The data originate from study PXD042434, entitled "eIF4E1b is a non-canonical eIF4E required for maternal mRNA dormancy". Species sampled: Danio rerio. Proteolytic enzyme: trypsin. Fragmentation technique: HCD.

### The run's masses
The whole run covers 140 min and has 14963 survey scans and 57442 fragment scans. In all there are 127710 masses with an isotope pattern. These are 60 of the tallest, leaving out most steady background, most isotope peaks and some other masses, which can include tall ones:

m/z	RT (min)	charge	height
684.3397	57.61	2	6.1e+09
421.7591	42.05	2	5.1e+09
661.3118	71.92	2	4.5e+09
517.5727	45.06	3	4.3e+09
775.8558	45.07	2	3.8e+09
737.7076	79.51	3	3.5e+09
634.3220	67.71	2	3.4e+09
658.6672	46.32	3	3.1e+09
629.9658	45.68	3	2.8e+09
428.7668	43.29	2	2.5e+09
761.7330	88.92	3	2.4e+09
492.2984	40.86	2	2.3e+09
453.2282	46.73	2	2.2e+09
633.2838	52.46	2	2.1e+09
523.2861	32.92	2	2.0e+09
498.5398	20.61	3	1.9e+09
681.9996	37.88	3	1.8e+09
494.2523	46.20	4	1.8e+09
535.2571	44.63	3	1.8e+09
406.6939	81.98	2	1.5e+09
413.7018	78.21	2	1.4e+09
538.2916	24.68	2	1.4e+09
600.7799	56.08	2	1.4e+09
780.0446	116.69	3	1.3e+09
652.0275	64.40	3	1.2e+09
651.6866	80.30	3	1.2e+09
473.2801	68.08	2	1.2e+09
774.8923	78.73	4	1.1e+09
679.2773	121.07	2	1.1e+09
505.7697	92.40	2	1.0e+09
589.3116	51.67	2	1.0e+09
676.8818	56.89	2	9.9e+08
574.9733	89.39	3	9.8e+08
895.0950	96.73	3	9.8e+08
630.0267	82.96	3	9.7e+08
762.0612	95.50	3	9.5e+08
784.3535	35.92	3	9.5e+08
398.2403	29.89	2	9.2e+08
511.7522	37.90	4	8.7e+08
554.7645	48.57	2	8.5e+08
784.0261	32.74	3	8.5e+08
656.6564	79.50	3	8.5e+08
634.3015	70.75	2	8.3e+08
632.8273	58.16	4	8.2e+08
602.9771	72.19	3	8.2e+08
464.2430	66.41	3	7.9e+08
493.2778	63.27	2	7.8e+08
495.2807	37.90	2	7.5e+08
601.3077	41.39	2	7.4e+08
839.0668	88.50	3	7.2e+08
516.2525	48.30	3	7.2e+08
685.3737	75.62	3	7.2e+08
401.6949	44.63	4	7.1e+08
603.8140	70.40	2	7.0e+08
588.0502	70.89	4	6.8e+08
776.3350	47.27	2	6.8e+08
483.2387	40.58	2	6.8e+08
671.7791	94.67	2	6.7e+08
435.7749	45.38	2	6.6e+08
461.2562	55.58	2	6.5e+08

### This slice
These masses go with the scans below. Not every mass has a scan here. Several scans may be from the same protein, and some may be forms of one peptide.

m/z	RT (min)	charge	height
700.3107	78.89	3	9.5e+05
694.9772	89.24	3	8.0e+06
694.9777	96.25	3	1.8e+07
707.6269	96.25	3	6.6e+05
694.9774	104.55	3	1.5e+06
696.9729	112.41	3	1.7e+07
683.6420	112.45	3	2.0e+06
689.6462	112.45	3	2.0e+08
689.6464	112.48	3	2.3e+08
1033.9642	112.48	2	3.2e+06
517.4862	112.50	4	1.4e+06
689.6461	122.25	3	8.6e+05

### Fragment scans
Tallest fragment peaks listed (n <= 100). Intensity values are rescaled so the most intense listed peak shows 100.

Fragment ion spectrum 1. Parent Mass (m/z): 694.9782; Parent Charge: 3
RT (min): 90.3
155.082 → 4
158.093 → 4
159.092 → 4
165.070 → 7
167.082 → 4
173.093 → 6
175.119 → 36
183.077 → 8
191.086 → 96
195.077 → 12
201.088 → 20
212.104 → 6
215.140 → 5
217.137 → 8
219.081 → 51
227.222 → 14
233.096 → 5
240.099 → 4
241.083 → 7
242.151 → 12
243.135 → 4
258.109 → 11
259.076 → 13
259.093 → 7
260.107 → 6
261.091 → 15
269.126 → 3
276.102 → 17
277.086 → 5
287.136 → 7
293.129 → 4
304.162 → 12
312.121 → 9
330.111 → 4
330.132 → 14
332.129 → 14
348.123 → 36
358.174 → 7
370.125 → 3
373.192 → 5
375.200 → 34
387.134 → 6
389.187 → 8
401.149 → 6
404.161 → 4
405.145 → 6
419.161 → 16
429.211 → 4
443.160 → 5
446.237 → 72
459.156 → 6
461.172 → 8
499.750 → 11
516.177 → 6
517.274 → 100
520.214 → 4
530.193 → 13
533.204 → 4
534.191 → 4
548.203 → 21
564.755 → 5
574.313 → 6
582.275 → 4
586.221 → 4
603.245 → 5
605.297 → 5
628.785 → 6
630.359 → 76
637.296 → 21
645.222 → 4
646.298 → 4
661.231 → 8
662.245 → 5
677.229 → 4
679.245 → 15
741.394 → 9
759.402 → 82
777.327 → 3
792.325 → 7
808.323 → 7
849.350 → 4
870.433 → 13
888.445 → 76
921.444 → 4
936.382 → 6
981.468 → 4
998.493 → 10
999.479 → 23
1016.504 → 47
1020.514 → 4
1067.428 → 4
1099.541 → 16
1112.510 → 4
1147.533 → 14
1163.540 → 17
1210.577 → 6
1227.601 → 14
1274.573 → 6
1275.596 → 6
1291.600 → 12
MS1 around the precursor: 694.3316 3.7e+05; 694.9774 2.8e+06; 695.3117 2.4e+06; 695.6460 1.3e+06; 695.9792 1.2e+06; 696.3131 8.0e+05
Best candidate: SMEAEMIQM[Oxidation]QEELAAAER - confident, 99%
Assigned peaks: 175.119 -> y1 | 304.162 -> y2 | 375.200 -> y3 | 446.237 -> y4 | 517.274 -> y5 | 630.359 -> y6 | 759.402 -> y7 | 888.445 -> y8 | 1016.504 -> y9 | 1163.540 -> y10 | 582.275 -> y10^2+ | 1291.600 -> y11 | 646.298 -> y11^2+ | 219.081 -> b2 | 348.123 -> b3 | 419.161 -> b4 | 548.203 -> b5 | 679.245 -> b6 | 792.325 -> b7 | 1067.428 -> b9 | 158.093 -> y1-17 | 287.136 -> y2-17 | 358.174 -> y3-17 | 429.211 -> y4-17 | 741.394 -> y7-18 | 870.433 -> y8-18 | 998.493 -> y9-18 | 999.479 -> y9-17 | 499.750 -> y9-18^2+ | 1099.541 -> y10-64 | 1227.601 -> y11-64 | 1274.573 -> y11-17 | 637.296 -> y11-18^2+ | 330.111 -> b3-18 | 401.149 -> b4-18 | 530.193 -> b5-18 | 661.231 -> b6-18 | 191.086 -> a2 | 173.093 -> int EA-28 | 183.077 -> int EA-18 | 201.088 -> int EA | 215.140 -> int EL-28 | 233.096 -> int ME-28 | 240.099 -> int QE-18 | 241.083 -> int EE-18 | 242.151 -> int IQ | 243.135 -> int EL | 258.109 -> int QE | 259.093 -> int EE | 261.091 -> int ME | 276.102 -> int QM[Oxidation] | 312.121 -> int EAE-18 | 330.132 -> int EAE | 332.129 -> int MEA | 373.192 -> int MIQ | 387.134 -> int M[Oxidation]QE-18 | 389.187 -> int IQM[Oxidation] | 404.161 -> int QM[Oxidation]Q | 405.145 -> int M[Oxidation]QE | 461.172 -> int MEAE | 533.204 -> int QM[Oxidation]QE | 534.191 -> int M[Oxidation]QEE

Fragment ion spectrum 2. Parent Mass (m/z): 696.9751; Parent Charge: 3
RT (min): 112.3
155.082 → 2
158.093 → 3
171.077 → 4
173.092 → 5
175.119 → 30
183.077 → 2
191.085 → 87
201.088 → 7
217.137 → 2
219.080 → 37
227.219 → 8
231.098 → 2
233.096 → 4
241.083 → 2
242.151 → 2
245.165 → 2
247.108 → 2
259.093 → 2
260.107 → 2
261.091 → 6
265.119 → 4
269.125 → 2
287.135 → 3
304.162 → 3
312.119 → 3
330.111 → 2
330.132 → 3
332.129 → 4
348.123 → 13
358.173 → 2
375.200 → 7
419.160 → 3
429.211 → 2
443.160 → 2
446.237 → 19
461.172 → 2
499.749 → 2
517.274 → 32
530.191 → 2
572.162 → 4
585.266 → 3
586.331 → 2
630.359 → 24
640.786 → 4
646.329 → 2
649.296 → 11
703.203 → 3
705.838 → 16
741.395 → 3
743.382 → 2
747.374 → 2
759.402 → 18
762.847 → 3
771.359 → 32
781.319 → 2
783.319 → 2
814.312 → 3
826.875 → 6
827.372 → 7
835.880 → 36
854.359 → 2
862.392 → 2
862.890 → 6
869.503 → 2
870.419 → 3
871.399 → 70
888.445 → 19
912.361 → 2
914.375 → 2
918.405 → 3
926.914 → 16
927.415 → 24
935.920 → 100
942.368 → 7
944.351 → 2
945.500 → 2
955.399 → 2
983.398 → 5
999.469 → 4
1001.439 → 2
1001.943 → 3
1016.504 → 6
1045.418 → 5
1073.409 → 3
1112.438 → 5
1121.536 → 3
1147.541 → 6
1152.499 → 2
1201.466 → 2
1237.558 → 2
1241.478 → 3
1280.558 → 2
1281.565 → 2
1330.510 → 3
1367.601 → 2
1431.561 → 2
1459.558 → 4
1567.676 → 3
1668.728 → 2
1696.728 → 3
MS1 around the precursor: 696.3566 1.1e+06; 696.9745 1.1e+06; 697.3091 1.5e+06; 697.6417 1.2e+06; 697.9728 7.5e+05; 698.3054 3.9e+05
Best candidate: unassigned

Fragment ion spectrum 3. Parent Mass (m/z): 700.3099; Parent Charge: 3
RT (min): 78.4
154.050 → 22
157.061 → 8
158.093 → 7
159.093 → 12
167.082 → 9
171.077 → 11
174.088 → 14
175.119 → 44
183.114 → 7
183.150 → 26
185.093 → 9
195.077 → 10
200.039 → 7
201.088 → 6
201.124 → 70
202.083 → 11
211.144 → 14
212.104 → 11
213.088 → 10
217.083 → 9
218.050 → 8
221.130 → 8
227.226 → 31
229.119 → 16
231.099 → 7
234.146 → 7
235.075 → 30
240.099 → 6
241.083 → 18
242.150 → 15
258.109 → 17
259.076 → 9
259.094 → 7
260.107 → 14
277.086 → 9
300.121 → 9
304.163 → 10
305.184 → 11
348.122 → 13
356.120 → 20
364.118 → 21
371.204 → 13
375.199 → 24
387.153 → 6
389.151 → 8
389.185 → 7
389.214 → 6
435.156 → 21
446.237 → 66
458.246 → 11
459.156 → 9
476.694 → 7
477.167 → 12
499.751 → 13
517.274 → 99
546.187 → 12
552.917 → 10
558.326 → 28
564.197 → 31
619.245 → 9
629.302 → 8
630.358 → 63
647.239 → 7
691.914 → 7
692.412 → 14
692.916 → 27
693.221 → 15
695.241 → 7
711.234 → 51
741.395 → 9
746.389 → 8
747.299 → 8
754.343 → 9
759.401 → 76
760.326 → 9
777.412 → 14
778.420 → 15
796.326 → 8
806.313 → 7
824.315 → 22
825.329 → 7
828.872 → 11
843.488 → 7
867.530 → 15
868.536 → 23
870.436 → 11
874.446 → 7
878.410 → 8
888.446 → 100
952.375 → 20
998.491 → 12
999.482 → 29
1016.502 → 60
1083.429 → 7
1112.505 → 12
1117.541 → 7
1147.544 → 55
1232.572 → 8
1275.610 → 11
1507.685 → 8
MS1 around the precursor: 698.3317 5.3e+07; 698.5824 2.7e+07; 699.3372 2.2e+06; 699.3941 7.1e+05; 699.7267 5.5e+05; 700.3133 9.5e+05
Relative to scan 1, this peptide measures about 16.00 Da heavier. Shared peaks include scan 1's y2, y3, y4, y5, y6, y7, y8 and y9. Moved by the same mass: scan 1's b2 to 235.075, b3 to 364.118, b4 to 435.156, b5 to 564.197.
Best candidate: SM[Oxidation]EAEM[Oxidation]IQMQEELAAAER - confident, 99%
Assigned peaks: 175.119 -> y1 | 304.163 -> y2 | 375.199 -> y3 | 446.237 -> y4 | 517.274 -> y5 | 630.358 -> y6 | 759.401 -> y7 | 888.446 -> y8 | 1016.502 -> y9 | 1147.544 -> y10 | 1275.610 -> y11 | 235.075 -> b2 | 364.118 -> b3 | 435.156 -> b4 | 564.197 -> b5 | 711.234 -> b6 | 824.315 -> b7 | 952.375 -> b8 | 158.093 -> y1-17 | 741.395 -> y7-18 | 870.436 -> y8-18 | 998.491 -> y9-18 | 999.482 -> y9-17 | 499.751 -> y9-18^2+ | 629.302 -> y11-18^2+ | 171.077 -> b2-64 | 300.121 -> b3-64 | 546.187 -> b5-18 | 647.239 -> b6-64 | 693.221 -> b6-18 | 806.313 -> b7-18 | 796.326 -> a7 | 201.088 -> int EA | 231.099 -> int EE-28 | 240.099 -> int QE-18 | 241.083 -> int EE-18 | 242.150 -> int IQ | 258.109 -> int QE | 259.076 -> int M[Oxidation]E-18 | 259.094 -> int EE | 260.107 -> int QM | 277.086 -> int M[Oxidation]E | 348.122 -> int M[Oxidation]EA | 387.153 -> int QEE | 389.151 -> int MQE | 389.185 -> int M[Oxidation]IQ | 477.167 -> int M[Oxidation]EAE

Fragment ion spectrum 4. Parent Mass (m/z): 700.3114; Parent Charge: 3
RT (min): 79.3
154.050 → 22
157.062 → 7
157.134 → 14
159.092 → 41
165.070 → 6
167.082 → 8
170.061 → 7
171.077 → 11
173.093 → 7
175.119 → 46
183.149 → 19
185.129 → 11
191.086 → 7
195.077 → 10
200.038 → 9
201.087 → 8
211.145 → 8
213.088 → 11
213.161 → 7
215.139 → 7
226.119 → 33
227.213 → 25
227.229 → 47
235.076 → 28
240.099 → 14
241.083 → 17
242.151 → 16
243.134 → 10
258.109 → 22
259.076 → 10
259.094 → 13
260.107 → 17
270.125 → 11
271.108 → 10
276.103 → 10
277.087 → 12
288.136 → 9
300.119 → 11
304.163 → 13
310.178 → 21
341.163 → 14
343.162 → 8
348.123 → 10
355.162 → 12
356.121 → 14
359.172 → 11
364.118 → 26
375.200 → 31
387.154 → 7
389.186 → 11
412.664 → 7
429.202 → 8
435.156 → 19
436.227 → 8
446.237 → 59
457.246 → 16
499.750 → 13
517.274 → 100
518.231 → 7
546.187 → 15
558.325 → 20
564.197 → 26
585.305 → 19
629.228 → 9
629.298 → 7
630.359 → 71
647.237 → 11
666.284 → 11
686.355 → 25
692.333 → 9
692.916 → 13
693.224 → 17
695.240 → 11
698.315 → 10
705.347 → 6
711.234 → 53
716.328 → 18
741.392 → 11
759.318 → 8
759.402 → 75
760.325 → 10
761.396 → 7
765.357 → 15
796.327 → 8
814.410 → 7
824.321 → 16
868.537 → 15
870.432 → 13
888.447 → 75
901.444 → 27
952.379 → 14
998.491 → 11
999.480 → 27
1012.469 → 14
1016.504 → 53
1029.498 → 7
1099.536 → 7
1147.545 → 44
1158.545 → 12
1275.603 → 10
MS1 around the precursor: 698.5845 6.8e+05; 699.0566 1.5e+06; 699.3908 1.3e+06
The same precursor as scan 3. The peaks in common include scan 3's y4, y5, y6, y7, y8, y9, y10 and y11.
Best candidate: SM[Oxidation]EAEM[Oxidation]IQMQEELAAAER - confident, 99%
Assigned peaks: 175.119 -> y1 | 304.163 -> y2 | 375.200 -> y3 | 446.237 -> y4 | 517.274 -> y5 | 630.359 -> y6 | 759.402 -> y7 | 888.447 -> y8 | 1016.504 -> y9 | 1147.545 -> y10 | 1275.603 -> y11 | 235.076 -> b2 | 364.118 -> b3 | 435.156 -> b4 | 564.197 -> b5 | 711.234 -> b6 | 824.321 -> b7 | 952.379 -> b8 | 741.392 -> y7-18 | 870.432 -> y8-18 | 998.491 -> y9-18 | 999.480 -> y9-17 | 499.750 -> y9-18^2+ | 629.298 -> y11-18^2+ | 171.077 -> b2-64 | 300.119 -> b3-64 | 546.187 -> b5-18 | 647.237 -> b6-64 | 693.224 -> b6-18 | 760.325 -> b7-64 | 796.327 -> a7 | 157.134 -> int LA-28 | 173.093 -> int EA-28 | 185.129 -> int LA | 201.087 -> int EA | 215.139 -> int EL-28 | 240.099 -> int QE-18 | 241.083 -> int EE-18 | 242.151 -> int IQ | 243.134 -> int EL | 258.109 -> int QE | 259.076 -> int M[Oxidation]E-18 | 259.094 -> int EE | 260.107 -> int QM | 277.087 -> int M[Oxidation]E | 343.162 -> int AAAE | 348.123 -> int M[Oxidation]EA | 387.154 -> int QEE | 389.186 -> int M[Oxidation]IQ | 518.231 -> int EM[Oxidation]IQ
Probably mixed in: WTALEDPQEQSQTGAFYK, charge 3, m/z 700.33; its peaks: 288.136 -> b2 | 310.178 -> y2 | 359.172 -> b3 | 457.246 -> y3 | 585.305 -> y5 | 686.355 -> y6 | 716.328 -> b6 | 814.410 -> y7 | 901.444 -> y8 | 1029.498 -> y9 | 1158.545 -> y10

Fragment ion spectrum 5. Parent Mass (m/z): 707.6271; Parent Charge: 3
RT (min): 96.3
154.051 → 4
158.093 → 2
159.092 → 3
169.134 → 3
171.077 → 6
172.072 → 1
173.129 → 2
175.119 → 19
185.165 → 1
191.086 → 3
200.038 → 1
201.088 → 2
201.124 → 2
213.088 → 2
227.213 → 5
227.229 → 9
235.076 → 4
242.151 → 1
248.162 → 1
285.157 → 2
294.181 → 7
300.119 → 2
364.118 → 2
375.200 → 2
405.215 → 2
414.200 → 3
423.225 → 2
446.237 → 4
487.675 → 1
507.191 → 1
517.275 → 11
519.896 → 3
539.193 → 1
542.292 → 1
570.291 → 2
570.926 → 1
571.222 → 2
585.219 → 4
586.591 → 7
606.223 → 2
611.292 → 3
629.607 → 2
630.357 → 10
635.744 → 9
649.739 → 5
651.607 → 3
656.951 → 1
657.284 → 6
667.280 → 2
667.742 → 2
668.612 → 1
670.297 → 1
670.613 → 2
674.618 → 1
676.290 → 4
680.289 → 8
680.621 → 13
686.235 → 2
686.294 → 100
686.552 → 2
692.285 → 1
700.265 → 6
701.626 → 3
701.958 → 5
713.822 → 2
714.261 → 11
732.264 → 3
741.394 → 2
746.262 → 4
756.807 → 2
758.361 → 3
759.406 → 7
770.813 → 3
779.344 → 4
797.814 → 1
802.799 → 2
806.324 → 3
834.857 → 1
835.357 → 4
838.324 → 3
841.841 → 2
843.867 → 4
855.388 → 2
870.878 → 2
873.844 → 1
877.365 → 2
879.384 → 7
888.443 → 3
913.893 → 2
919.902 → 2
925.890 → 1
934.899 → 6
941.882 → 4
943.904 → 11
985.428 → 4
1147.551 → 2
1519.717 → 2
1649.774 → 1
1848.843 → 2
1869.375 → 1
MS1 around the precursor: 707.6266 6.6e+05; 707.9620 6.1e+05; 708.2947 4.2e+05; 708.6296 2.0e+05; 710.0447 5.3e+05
Best candidate: no confident match

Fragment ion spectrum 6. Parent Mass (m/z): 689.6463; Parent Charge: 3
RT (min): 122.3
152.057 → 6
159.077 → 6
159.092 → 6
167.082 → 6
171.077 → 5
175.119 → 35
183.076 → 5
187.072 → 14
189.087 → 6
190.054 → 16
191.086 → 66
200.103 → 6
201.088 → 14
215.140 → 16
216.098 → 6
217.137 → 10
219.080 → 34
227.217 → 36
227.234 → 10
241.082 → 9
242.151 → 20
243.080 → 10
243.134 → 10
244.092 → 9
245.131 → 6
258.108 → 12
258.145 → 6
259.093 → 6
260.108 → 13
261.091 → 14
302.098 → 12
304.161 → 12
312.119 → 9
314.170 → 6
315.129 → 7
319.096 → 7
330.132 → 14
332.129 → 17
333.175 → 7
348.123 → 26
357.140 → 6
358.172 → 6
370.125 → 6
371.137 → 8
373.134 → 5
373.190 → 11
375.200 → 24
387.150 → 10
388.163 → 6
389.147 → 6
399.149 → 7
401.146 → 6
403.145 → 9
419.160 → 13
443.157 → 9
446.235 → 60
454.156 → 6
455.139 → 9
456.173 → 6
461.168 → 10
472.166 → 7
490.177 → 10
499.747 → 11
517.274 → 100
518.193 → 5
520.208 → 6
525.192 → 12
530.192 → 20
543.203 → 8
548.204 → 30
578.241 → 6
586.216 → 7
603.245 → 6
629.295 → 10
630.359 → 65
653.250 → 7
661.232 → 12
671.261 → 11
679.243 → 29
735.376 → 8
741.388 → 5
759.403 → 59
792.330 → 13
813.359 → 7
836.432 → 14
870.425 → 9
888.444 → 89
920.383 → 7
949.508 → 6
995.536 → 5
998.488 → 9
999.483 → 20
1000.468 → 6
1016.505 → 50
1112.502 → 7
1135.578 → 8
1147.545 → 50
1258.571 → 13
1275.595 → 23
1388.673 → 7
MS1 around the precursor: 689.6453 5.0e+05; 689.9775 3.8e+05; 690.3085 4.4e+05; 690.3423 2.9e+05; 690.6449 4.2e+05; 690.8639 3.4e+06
Relative to scan 1, the neutral mass is about 16.00 Da lighter. Recurring here: that scan's y2, y3, y4, y5, y6, y7, y8 and y9. Shifted by that mass: scan 1's y10 to 1147.545, y11 to 1275.595.
Best candidate: SMEAEMIQMQEELAAAER - confident, 99%
Assigned peaks: 175.119 -> y1 | 304.161 -> y2 | 375.200 -> y3 | 446.235 -> y4 | 517.274 -> y5 | 630.359 -> y6 | 759.403 -> y7 | 888.444 -> y8 | 1016.505 -> y9 | 1147.545 -> y10 | 1275.595 -> y11 | 1388.673 -> y12 | 219.080 -> b2 | 348.123 -> b3 | 419.160 -> b4 | 548.204 -> b5 | 679.243 -> b6 | 792.330 -> b7 | 920.383 -> b8 | 358.172 -> y3-17 | 741.388 -> y7-18 | 870.425 -> y8-18 | 998.488 -> y9-18 | 999.483 -> y9-17 | 499.747 -> y9-18^2+ | 1258.571 -> y11-17 | 629.295 -> y11-18^2+ | 401.146 -> b4-18 | 530.192 -> b5-18 | 661.232 -> b6-18 | 191.086 -> a2 | 520.208 -> a5 | 183.076 -> int EA-18 | 201.088 -> int EA | 215.140 -> int EL-28 | 217.137 -> int MI-28 | 241.082 -> int EE-18 | 242.151 -> int IQ | 243.080 -> int ME-18 | 243.134 -> int EL | 245.131 -> int MI | 258.108 -> int QE | 259.093 -> int EE | 260.108 -> int QM | 261.091 -> int ME | 312.119 -> int EAE-18 | 314.170 -> int ELA | 330.132 -> int EAE | 332.129 -> int MEA | 371.137 -> int MQE-18 | 373.190 -> int MIQ | 387.150 -> int QEE | 388.163 -> int QMQ | 389.147 -> int MQE | 461.168 -> int MEAE | 518.193 -> int MQEE

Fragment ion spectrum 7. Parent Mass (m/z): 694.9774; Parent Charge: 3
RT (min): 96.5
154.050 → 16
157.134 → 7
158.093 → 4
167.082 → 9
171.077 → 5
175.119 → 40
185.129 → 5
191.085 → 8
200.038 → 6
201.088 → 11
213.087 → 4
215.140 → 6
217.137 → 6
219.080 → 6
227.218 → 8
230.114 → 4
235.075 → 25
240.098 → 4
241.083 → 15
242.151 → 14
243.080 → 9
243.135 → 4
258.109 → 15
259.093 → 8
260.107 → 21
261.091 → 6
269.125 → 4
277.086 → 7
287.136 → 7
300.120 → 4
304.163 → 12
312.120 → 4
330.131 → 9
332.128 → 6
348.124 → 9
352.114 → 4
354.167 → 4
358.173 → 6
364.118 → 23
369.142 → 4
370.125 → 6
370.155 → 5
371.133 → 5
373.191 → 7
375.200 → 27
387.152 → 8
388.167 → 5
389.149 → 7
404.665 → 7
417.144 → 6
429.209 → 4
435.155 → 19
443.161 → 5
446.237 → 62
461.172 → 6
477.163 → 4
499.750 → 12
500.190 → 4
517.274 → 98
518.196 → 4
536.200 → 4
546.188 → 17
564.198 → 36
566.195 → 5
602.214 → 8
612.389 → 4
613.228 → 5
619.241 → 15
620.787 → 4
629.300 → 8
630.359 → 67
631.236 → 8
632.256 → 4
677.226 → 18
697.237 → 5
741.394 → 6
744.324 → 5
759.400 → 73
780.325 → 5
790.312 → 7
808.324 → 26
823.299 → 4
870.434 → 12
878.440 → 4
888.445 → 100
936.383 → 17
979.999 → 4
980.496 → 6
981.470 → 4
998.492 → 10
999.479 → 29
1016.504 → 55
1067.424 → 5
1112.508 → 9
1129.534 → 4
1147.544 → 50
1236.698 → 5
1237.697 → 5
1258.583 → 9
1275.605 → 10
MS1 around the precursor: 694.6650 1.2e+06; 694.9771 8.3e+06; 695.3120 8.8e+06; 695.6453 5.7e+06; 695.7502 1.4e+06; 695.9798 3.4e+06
The same precursor as scan 1, but 6 min later. A modification may sit on another residue here, which would move the fragments between the two sites. Recurring here: that scan's y2, y3, y4, y5, y6, y7, y8 and y9.
Best candidate: SM[Oxidation]EAEMIQMQEELAAAER - confident, 99%
Assigned peaks: 175.119 -> y1 | 304.163 -> y2 | 375.200 -> y3 | 446.237 -> y4 | 517.274 -> y5 | 630.359 -> y6 | 759.400 -> y7 | 888.445 -> y8 | 1016.504 -> y9 | 1147.544 -> y10 | 1275.605 -> y11 | 235.075 -> b2 | 364.118 -> b3 | 435.155 -> b4 | 564.198 -> b5 | 808.324 -> b7 | 936.383 -> b8 | 1067.424 -> b9 | 158.093 -> y1-17 | 287.136 -> y2-17 | 358.173 -> y3-17 | 429.209 -> y4-17 | 741.394 -> y7-18 | 870.434 -> y8-18 | 998.492 -> y9-18 | 999.479 -> y9-17 | 499.750 -> y9-18^2+ | 1129.534 -> y10-18 | 1258.583 -> y11-17 | 629.300 -> y11-18^2+ | 171.077 -> b2-64 | 300.120 -> b3-64 | 417.144 -> b4-18 | 546.188 -> b5-18 | 631.236 -> b6-64 | 677.226 -> b6-18 | 744.324 -> b7-64 | 790.312 -> b7-18 | 536.200 -> a5 | 780.325 -> a7 | 157.134 -> int LA-28 | 185.129 -> int LA | 201.088 -> int EA | 215.140 -> int EL-28 | 230.114 -> int QE-28 | 240.098 -> int QE-18 | 241.083 -> int EE-18 | 242.151 -> int IQ | 243.080 -> int EM-18 | 243.135 -> int EL | 258.109 -> int QE | 259.093 -> int EE | 260.107 -> int QM | 261.091 -> int EM | 277.086 -> int M[Oxidation]E | 312.120 -> int EAE-18 | 330.131 -> int EAE | 332.128 -> int AEM | 348.124 -> int M[Oxidation]EA | 369.142 -> int QEE-18 | 373.191 -> int MIQ | 387.152 -> int QEE | 388.167 -> int QMQ | 389.149 -> int MQE | 461.172 -> int EAEM | 477.163 -> int M[Oxidation]EAE | 518.196 -> int MQEE

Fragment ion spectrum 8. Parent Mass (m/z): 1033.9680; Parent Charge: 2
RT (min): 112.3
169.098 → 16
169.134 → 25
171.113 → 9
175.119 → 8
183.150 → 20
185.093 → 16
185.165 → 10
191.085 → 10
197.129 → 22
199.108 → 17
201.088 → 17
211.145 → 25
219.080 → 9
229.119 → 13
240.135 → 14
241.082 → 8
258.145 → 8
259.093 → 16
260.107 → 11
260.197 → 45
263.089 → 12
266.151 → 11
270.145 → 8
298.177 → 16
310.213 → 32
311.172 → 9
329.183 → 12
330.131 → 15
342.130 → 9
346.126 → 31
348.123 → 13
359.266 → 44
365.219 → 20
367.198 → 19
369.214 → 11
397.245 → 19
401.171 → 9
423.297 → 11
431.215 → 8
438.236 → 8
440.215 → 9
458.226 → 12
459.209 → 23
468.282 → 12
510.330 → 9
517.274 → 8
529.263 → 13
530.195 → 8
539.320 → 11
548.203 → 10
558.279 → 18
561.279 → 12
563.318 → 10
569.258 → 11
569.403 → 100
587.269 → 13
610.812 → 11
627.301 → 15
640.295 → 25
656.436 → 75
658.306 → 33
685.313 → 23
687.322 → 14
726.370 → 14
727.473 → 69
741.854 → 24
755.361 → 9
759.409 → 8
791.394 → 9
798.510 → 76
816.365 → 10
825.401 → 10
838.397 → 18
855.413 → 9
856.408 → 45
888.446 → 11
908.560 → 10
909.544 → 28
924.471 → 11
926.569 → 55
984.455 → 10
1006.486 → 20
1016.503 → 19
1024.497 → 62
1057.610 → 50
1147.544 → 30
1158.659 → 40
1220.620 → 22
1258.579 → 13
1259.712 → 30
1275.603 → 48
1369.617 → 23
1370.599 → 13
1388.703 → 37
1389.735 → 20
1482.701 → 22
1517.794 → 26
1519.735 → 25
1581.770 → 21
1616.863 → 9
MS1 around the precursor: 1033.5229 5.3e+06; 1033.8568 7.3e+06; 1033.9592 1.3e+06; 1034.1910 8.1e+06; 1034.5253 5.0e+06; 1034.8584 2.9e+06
Same neutral mass as scan 6, in a different charge state, but 10 min earlier. Shared peaks include that scan's b5, y1, y5, y7, y8, y9, y10 and y11.
Best candidate: SMEAEMIQMQEELAAAER - probable, 90%
Assigned peaks: 175.119 -> y1 | 517.274 -> y5 | 759.409 -> y7 | 888.446 -> y8 | 1016.503 -> y9 | 1147.544 -> y10 | 1275.603 -> y11 | 1519.735 -> y13 | 219.080 -> b2 | 348.123 -> b3 | 548.203 -> b5 | 1258.579 -> y11-17 | 530.195 -> b5-18 | 191.085 -> a2

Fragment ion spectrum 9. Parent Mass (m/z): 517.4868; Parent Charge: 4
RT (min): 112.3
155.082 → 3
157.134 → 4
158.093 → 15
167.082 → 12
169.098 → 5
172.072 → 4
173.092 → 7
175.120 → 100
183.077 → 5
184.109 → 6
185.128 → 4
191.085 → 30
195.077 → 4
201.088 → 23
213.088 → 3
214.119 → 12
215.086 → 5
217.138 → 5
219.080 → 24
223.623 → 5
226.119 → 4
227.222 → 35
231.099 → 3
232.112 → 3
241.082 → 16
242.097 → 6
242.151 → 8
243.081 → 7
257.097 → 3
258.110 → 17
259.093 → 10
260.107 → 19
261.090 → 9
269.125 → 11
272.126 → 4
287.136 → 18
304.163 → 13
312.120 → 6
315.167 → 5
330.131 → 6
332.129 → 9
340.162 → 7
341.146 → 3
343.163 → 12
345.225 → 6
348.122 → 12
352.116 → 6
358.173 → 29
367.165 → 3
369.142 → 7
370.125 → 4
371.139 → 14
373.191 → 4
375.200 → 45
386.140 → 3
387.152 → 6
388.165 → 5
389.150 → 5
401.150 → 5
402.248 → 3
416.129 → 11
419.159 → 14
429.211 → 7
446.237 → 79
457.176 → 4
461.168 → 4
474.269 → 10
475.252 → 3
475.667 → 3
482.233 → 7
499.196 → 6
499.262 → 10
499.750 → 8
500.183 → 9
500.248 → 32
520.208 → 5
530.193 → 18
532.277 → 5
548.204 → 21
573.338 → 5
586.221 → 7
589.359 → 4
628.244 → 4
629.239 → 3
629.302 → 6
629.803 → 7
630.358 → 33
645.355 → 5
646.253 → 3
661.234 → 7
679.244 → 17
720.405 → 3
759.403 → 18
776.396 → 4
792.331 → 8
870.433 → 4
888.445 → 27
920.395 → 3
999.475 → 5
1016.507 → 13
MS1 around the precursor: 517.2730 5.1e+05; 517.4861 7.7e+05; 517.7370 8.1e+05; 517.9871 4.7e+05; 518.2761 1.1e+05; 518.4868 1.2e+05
The same neutral mass as scan 6, in a different charge state, but 10 min earlier. Recurring here: that scan's y1, y2, y3, y4, y6, y7, y8 and y9.
Best candidate: SMEAEMIQMQEELAAAER - confident, 99%
Assigned peaks: 175.120 -> y1 | 304.163 -> y2 | 375.200 -> y3 | 446.237 -> y4 | 223.623 -> y4^2+ | 630.358 -> y6 | 759.403 -> y7 | 888.445 -> y8 | 1016.507 -> y9 | 219.080 -> b2 | 348.122 -> b3 | 419.159 -> b4 | 548.204 -> b5 | 679.244 -> b6 | 792.331 -> b7 | 920.395 -> b8 | 158.093 -> y1-17 | 287.136 -> y2-17 | 358.173 -> y3-17 | 429.211 -> y4-17 | 499.262 -> y5-18 | 500.248 -> y5-17 | 870.433 -> y8-18 | 999.475 -> y9-17 | 499.750 -> y9-18^2+ | 629.302 -> y11-18^2+ | 401.150 -> b4-18 | 530.193 -> b5-18 | 661.234 -> b6-18 | 191.085 -> a2 | 520.208 -> a5 | 157.134 -> int LA-28 | 173.092 -> int EA-28 | 183.077 -> int EA-18 | 185.128 -> int LA | 201.088 -> int EA | 214.119 -> int AAA | 231.099 -> int EE-28 | 232.112 -> int QM-28 | 241.082 -> int EE-18 | 242.151 -> int IQ | 243.081 -> int ME-18 | 258.110 -> int QE | 259.093 -> int EE | 260.107 -> int QM | 261.090 -> int ME | 272.126 -> int AAE | 312.120 -> int EAE-18 | 330.131 -> int EAE | 332.129 -> int MEA | 343.163 -> int AAAE | 369.142 -> int QEE-18 | 371.139 -> int MQE-18 | 373.191 -> int MIQ | 387.152 -> int QEE | 388.165 -> int QMQ | 389.150 -> int MQE | 461.168 -> int MEAE | 629.803 -> y11-18^2+ M+1

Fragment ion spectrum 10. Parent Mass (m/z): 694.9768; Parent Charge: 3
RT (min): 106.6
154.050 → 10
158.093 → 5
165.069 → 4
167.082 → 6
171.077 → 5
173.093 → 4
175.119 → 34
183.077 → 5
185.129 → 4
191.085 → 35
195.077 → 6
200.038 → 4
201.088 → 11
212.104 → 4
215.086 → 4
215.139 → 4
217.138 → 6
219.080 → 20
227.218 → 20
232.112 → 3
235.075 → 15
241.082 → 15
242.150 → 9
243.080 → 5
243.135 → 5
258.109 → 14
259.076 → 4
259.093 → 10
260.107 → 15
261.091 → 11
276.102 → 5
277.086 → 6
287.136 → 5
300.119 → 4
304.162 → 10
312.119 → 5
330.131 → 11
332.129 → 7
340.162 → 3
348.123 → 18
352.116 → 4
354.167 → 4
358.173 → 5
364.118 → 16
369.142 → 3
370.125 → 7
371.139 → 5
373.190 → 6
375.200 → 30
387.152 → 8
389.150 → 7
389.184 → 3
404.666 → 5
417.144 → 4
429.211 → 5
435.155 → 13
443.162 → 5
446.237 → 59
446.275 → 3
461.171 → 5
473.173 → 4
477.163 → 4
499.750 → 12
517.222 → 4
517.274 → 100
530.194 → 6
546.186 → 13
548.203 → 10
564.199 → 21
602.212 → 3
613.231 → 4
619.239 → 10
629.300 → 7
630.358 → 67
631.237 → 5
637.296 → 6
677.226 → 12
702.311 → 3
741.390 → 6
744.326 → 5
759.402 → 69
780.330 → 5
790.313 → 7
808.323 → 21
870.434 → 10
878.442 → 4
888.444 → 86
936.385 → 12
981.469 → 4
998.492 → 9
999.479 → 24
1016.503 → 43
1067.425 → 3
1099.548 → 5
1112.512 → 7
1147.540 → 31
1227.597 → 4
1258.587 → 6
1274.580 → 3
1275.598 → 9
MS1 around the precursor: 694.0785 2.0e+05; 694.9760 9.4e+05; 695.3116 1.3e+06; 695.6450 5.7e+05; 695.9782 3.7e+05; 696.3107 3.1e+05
Same precursor as scan 7, but 10 min later. The peaks in common include scan 7's y4, y5, y6, y7, y8, y9, y10 and y11.
Best candidate: SM[Oxidation]EAEMIQMQEELAAAER - confident, 99%
Assigned peaks: 175.119 -> y1 | 304.162 -> y2 | 375.200 -> y3 | 446.237 -> y4 | 517.274 -> y5 | 630.358 -> y6 | 759.402 -> y7 | 888.444 -> y8 | 1016.503 -> y9 | 1147.540 -> y10 | 1275.598 -> y11 | 235.075 -> b2 | 364.118 -> b3 | 435.155 -> b4 | 564.199 -> b5 | 808.323 -> b7 | 936.385 -> b8 | 1067.425 -> b9 | 158.093 -> y1-17 | 287.136 -> y2-17 | 358.173 -> y3-17 | 429.211 -> y4-17 | 741.390 -> y7-18 | 870.434 -> y8-18 | 998.492 -> y9-18 | 999.479 -> y9-17 | 499.750 -> y9-18^2+ | 1258.587 -> y11-17 | 629.300 -> y11-18^2+ | 171.077 -> b2-64 | 300.119 -> b3-64 | 417.144 -> b4-18 | 546.186 -> b5-18 | 631.237 -> b6-64 | 677.226 -> b6-18 | 744.326 -> b7-64 | 790.313 -> b7-18 | 780.330 -> a7 | 173.093 -> int EA-28 | 183.077 -> int EA-18 | 185.129 -> int LA | 201.088 -> int EA | 215.139 -> int EL-28 | 232.112 -> int QM-28 | 241.082 -> int EE-18 | 242.150 -> int IQ | 243.080 -> int EM-18 | 243.135 -> int EL | 258.109 -> int QE | 259.076 -> int M[Oxidation]E-18 | 259.093 -> int EE | 260.107 -> int QM | 261.091 -> int EM | 277.086 -> int M[Oxidation]E | 312.119 -> int EAE-18 | 330.131 -> int EAE | 332.129 -> int AEM | 348.123 -> int M[Oxidation]EA | 369.142 -> int QEE-18 | 371.139 -> int MQE-18 | 373.190 -> int MIQ | 387.152 -> int QEE | 389.150 -> int MQE | 461.171 -> int EAEM | 477.163 -> int M[Oxidation]EAE

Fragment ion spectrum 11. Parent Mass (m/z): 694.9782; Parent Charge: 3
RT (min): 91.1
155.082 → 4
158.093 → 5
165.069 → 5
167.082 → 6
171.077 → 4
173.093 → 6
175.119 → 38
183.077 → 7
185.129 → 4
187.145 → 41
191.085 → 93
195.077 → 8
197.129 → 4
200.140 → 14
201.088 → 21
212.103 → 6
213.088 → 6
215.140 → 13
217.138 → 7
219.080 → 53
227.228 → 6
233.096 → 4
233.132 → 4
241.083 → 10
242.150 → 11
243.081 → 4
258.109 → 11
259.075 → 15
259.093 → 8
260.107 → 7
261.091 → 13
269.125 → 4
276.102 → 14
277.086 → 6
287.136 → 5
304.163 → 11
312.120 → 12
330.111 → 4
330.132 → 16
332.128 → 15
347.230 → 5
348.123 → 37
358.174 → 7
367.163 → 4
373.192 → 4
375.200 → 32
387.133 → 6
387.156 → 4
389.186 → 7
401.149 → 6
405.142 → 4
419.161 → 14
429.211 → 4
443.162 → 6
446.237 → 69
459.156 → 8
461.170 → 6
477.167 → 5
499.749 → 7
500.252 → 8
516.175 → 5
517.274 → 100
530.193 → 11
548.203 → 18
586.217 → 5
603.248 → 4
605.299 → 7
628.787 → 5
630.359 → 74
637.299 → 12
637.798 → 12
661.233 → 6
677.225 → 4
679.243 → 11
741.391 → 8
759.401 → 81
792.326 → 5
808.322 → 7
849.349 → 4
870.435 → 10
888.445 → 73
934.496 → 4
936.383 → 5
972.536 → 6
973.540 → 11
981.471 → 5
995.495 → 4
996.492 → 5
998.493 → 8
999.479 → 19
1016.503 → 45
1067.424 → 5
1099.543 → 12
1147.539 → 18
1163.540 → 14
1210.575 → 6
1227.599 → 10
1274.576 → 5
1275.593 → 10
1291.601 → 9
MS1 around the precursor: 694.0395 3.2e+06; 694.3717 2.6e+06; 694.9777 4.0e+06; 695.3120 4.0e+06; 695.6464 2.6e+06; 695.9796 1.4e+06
The same precursor as scan 1. Recurring here: that scan's y4, y5, y6, y7, y8, y9, y10 and y11.
Best candidate: SMEAEMIQM[Oxidation]QEELAAAER - probable, 95%
Assigned peaks: 175.119 -> y1 | 304.163 -> y2 | 375.200 -> y3 | 446.237 -> y4 | 517.274 -> y5 | 630.359 -> y6 | 759.401 -> y7 | 888.445 -> y8 | 1016.503 -> y9 | 1163.540 -> y10 | 1291.601 -> y11 | 219.080 -> b2 | 348.123 -> b3 | 419.161 -> b4 | 548.203 -> b5 | 679.243 -> b6 | 792.326 -> b7 | 1067.424 -> b9 | 158.093 -> y1-17 | 287.136 -> y2-17 | 358.174 -> y3-17 | 429.211 -> y4-17 | 500.252 -> y5-17 | 741.391 -> y7-18 | 870.435 -> y8-18 | 998.493 -> y9-18 | 999.479 -> y9-17 | 499.749 -> y9-18^2+ | 1099.543 -> y10-64 | 1227.599 -> y11-64 | 1274.576 -> y11-17 | 637.299 -> y11-18^2+ | 330.111 -> b3-18 | 401.149 -> b4-18 | 530.193 -> b5-18 | 661.233 -> b6-18 | 191.085 -> a2 | 173.093 -> int EA-28 | 183.077 -> int EA-18 | 185.129 -> int LA | 201.088 -> int EA | 233.096 -> int ME-28 | 241.083 -> int EE-18 | 242.150 -> int IQ | 243.081 -> int ME-18 | 258.109 -> int QE | 259.093 -> int EE | 261.091 -> int ME | 276.102 -> int QM[Oxidation] | 312.120 -> int EAE-18 | 330.132 -> int EAE | 332.128 -> int MEA | 373.192 -> int MIQ | 387.133 -> int M[Oxidation]QE-18 | 389.186 -> int IQM[Oxidation] | 405.142 -> int M[Oxidation]QE | 461.170 -> int MEAE | 637.798 -> y11-18^2+ M+1

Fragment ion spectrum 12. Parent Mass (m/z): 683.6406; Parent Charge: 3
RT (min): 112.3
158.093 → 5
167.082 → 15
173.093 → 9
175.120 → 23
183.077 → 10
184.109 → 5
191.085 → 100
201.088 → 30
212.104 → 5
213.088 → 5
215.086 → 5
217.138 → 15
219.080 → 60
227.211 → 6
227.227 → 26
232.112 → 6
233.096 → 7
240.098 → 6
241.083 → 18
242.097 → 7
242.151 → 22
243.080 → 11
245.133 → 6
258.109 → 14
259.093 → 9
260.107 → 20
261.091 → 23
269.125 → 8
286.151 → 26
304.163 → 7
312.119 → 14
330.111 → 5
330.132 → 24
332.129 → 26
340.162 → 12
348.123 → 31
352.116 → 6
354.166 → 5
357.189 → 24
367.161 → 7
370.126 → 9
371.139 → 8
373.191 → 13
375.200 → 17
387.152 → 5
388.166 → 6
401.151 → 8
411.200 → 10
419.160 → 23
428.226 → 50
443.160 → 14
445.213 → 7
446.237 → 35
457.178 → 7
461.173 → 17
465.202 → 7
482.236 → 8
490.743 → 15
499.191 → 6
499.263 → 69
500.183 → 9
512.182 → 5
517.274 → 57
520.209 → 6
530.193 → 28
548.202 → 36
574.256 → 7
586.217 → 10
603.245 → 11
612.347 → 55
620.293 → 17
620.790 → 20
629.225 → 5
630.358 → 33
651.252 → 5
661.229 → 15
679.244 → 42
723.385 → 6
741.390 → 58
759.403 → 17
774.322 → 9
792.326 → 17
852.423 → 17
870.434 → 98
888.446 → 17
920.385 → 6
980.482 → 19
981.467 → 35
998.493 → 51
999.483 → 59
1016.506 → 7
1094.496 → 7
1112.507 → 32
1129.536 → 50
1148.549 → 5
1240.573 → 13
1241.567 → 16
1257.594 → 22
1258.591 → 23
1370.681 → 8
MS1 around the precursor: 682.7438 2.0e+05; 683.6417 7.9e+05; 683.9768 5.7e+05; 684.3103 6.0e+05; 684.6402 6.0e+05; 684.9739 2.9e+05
Best candidate: no confident match

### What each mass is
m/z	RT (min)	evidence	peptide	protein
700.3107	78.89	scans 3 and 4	SM[Oxidation]EAEM[Oxidation]IQMQEELAAAER	myh9b
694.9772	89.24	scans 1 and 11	SMEAEMIQM[Oxidation]QEELAAAER	myh9b
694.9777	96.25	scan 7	SM[Oxidation]EAEMIQMQEELAAAER	myh9b
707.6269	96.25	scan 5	unknown	-
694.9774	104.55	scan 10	SM[Oxidation]EAEMIQMQEELAAAER	myh9b
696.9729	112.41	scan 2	unknown	-
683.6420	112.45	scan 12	unknown	-
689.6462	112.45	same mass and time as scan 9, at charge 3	SMEAEMIQMQEELAAAER	myh9b
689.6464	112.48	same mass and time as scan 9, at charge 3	SMEAEMIQMQEELAAAER	myh9b
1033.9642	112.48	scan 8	SMEAEMIQMQEELAAAER	myh9b
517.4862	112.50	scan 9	SMEAEMIQMQEELAAAER	myh9b
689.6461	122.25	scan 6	SMEAEMIQMQEELAAAER	myh9b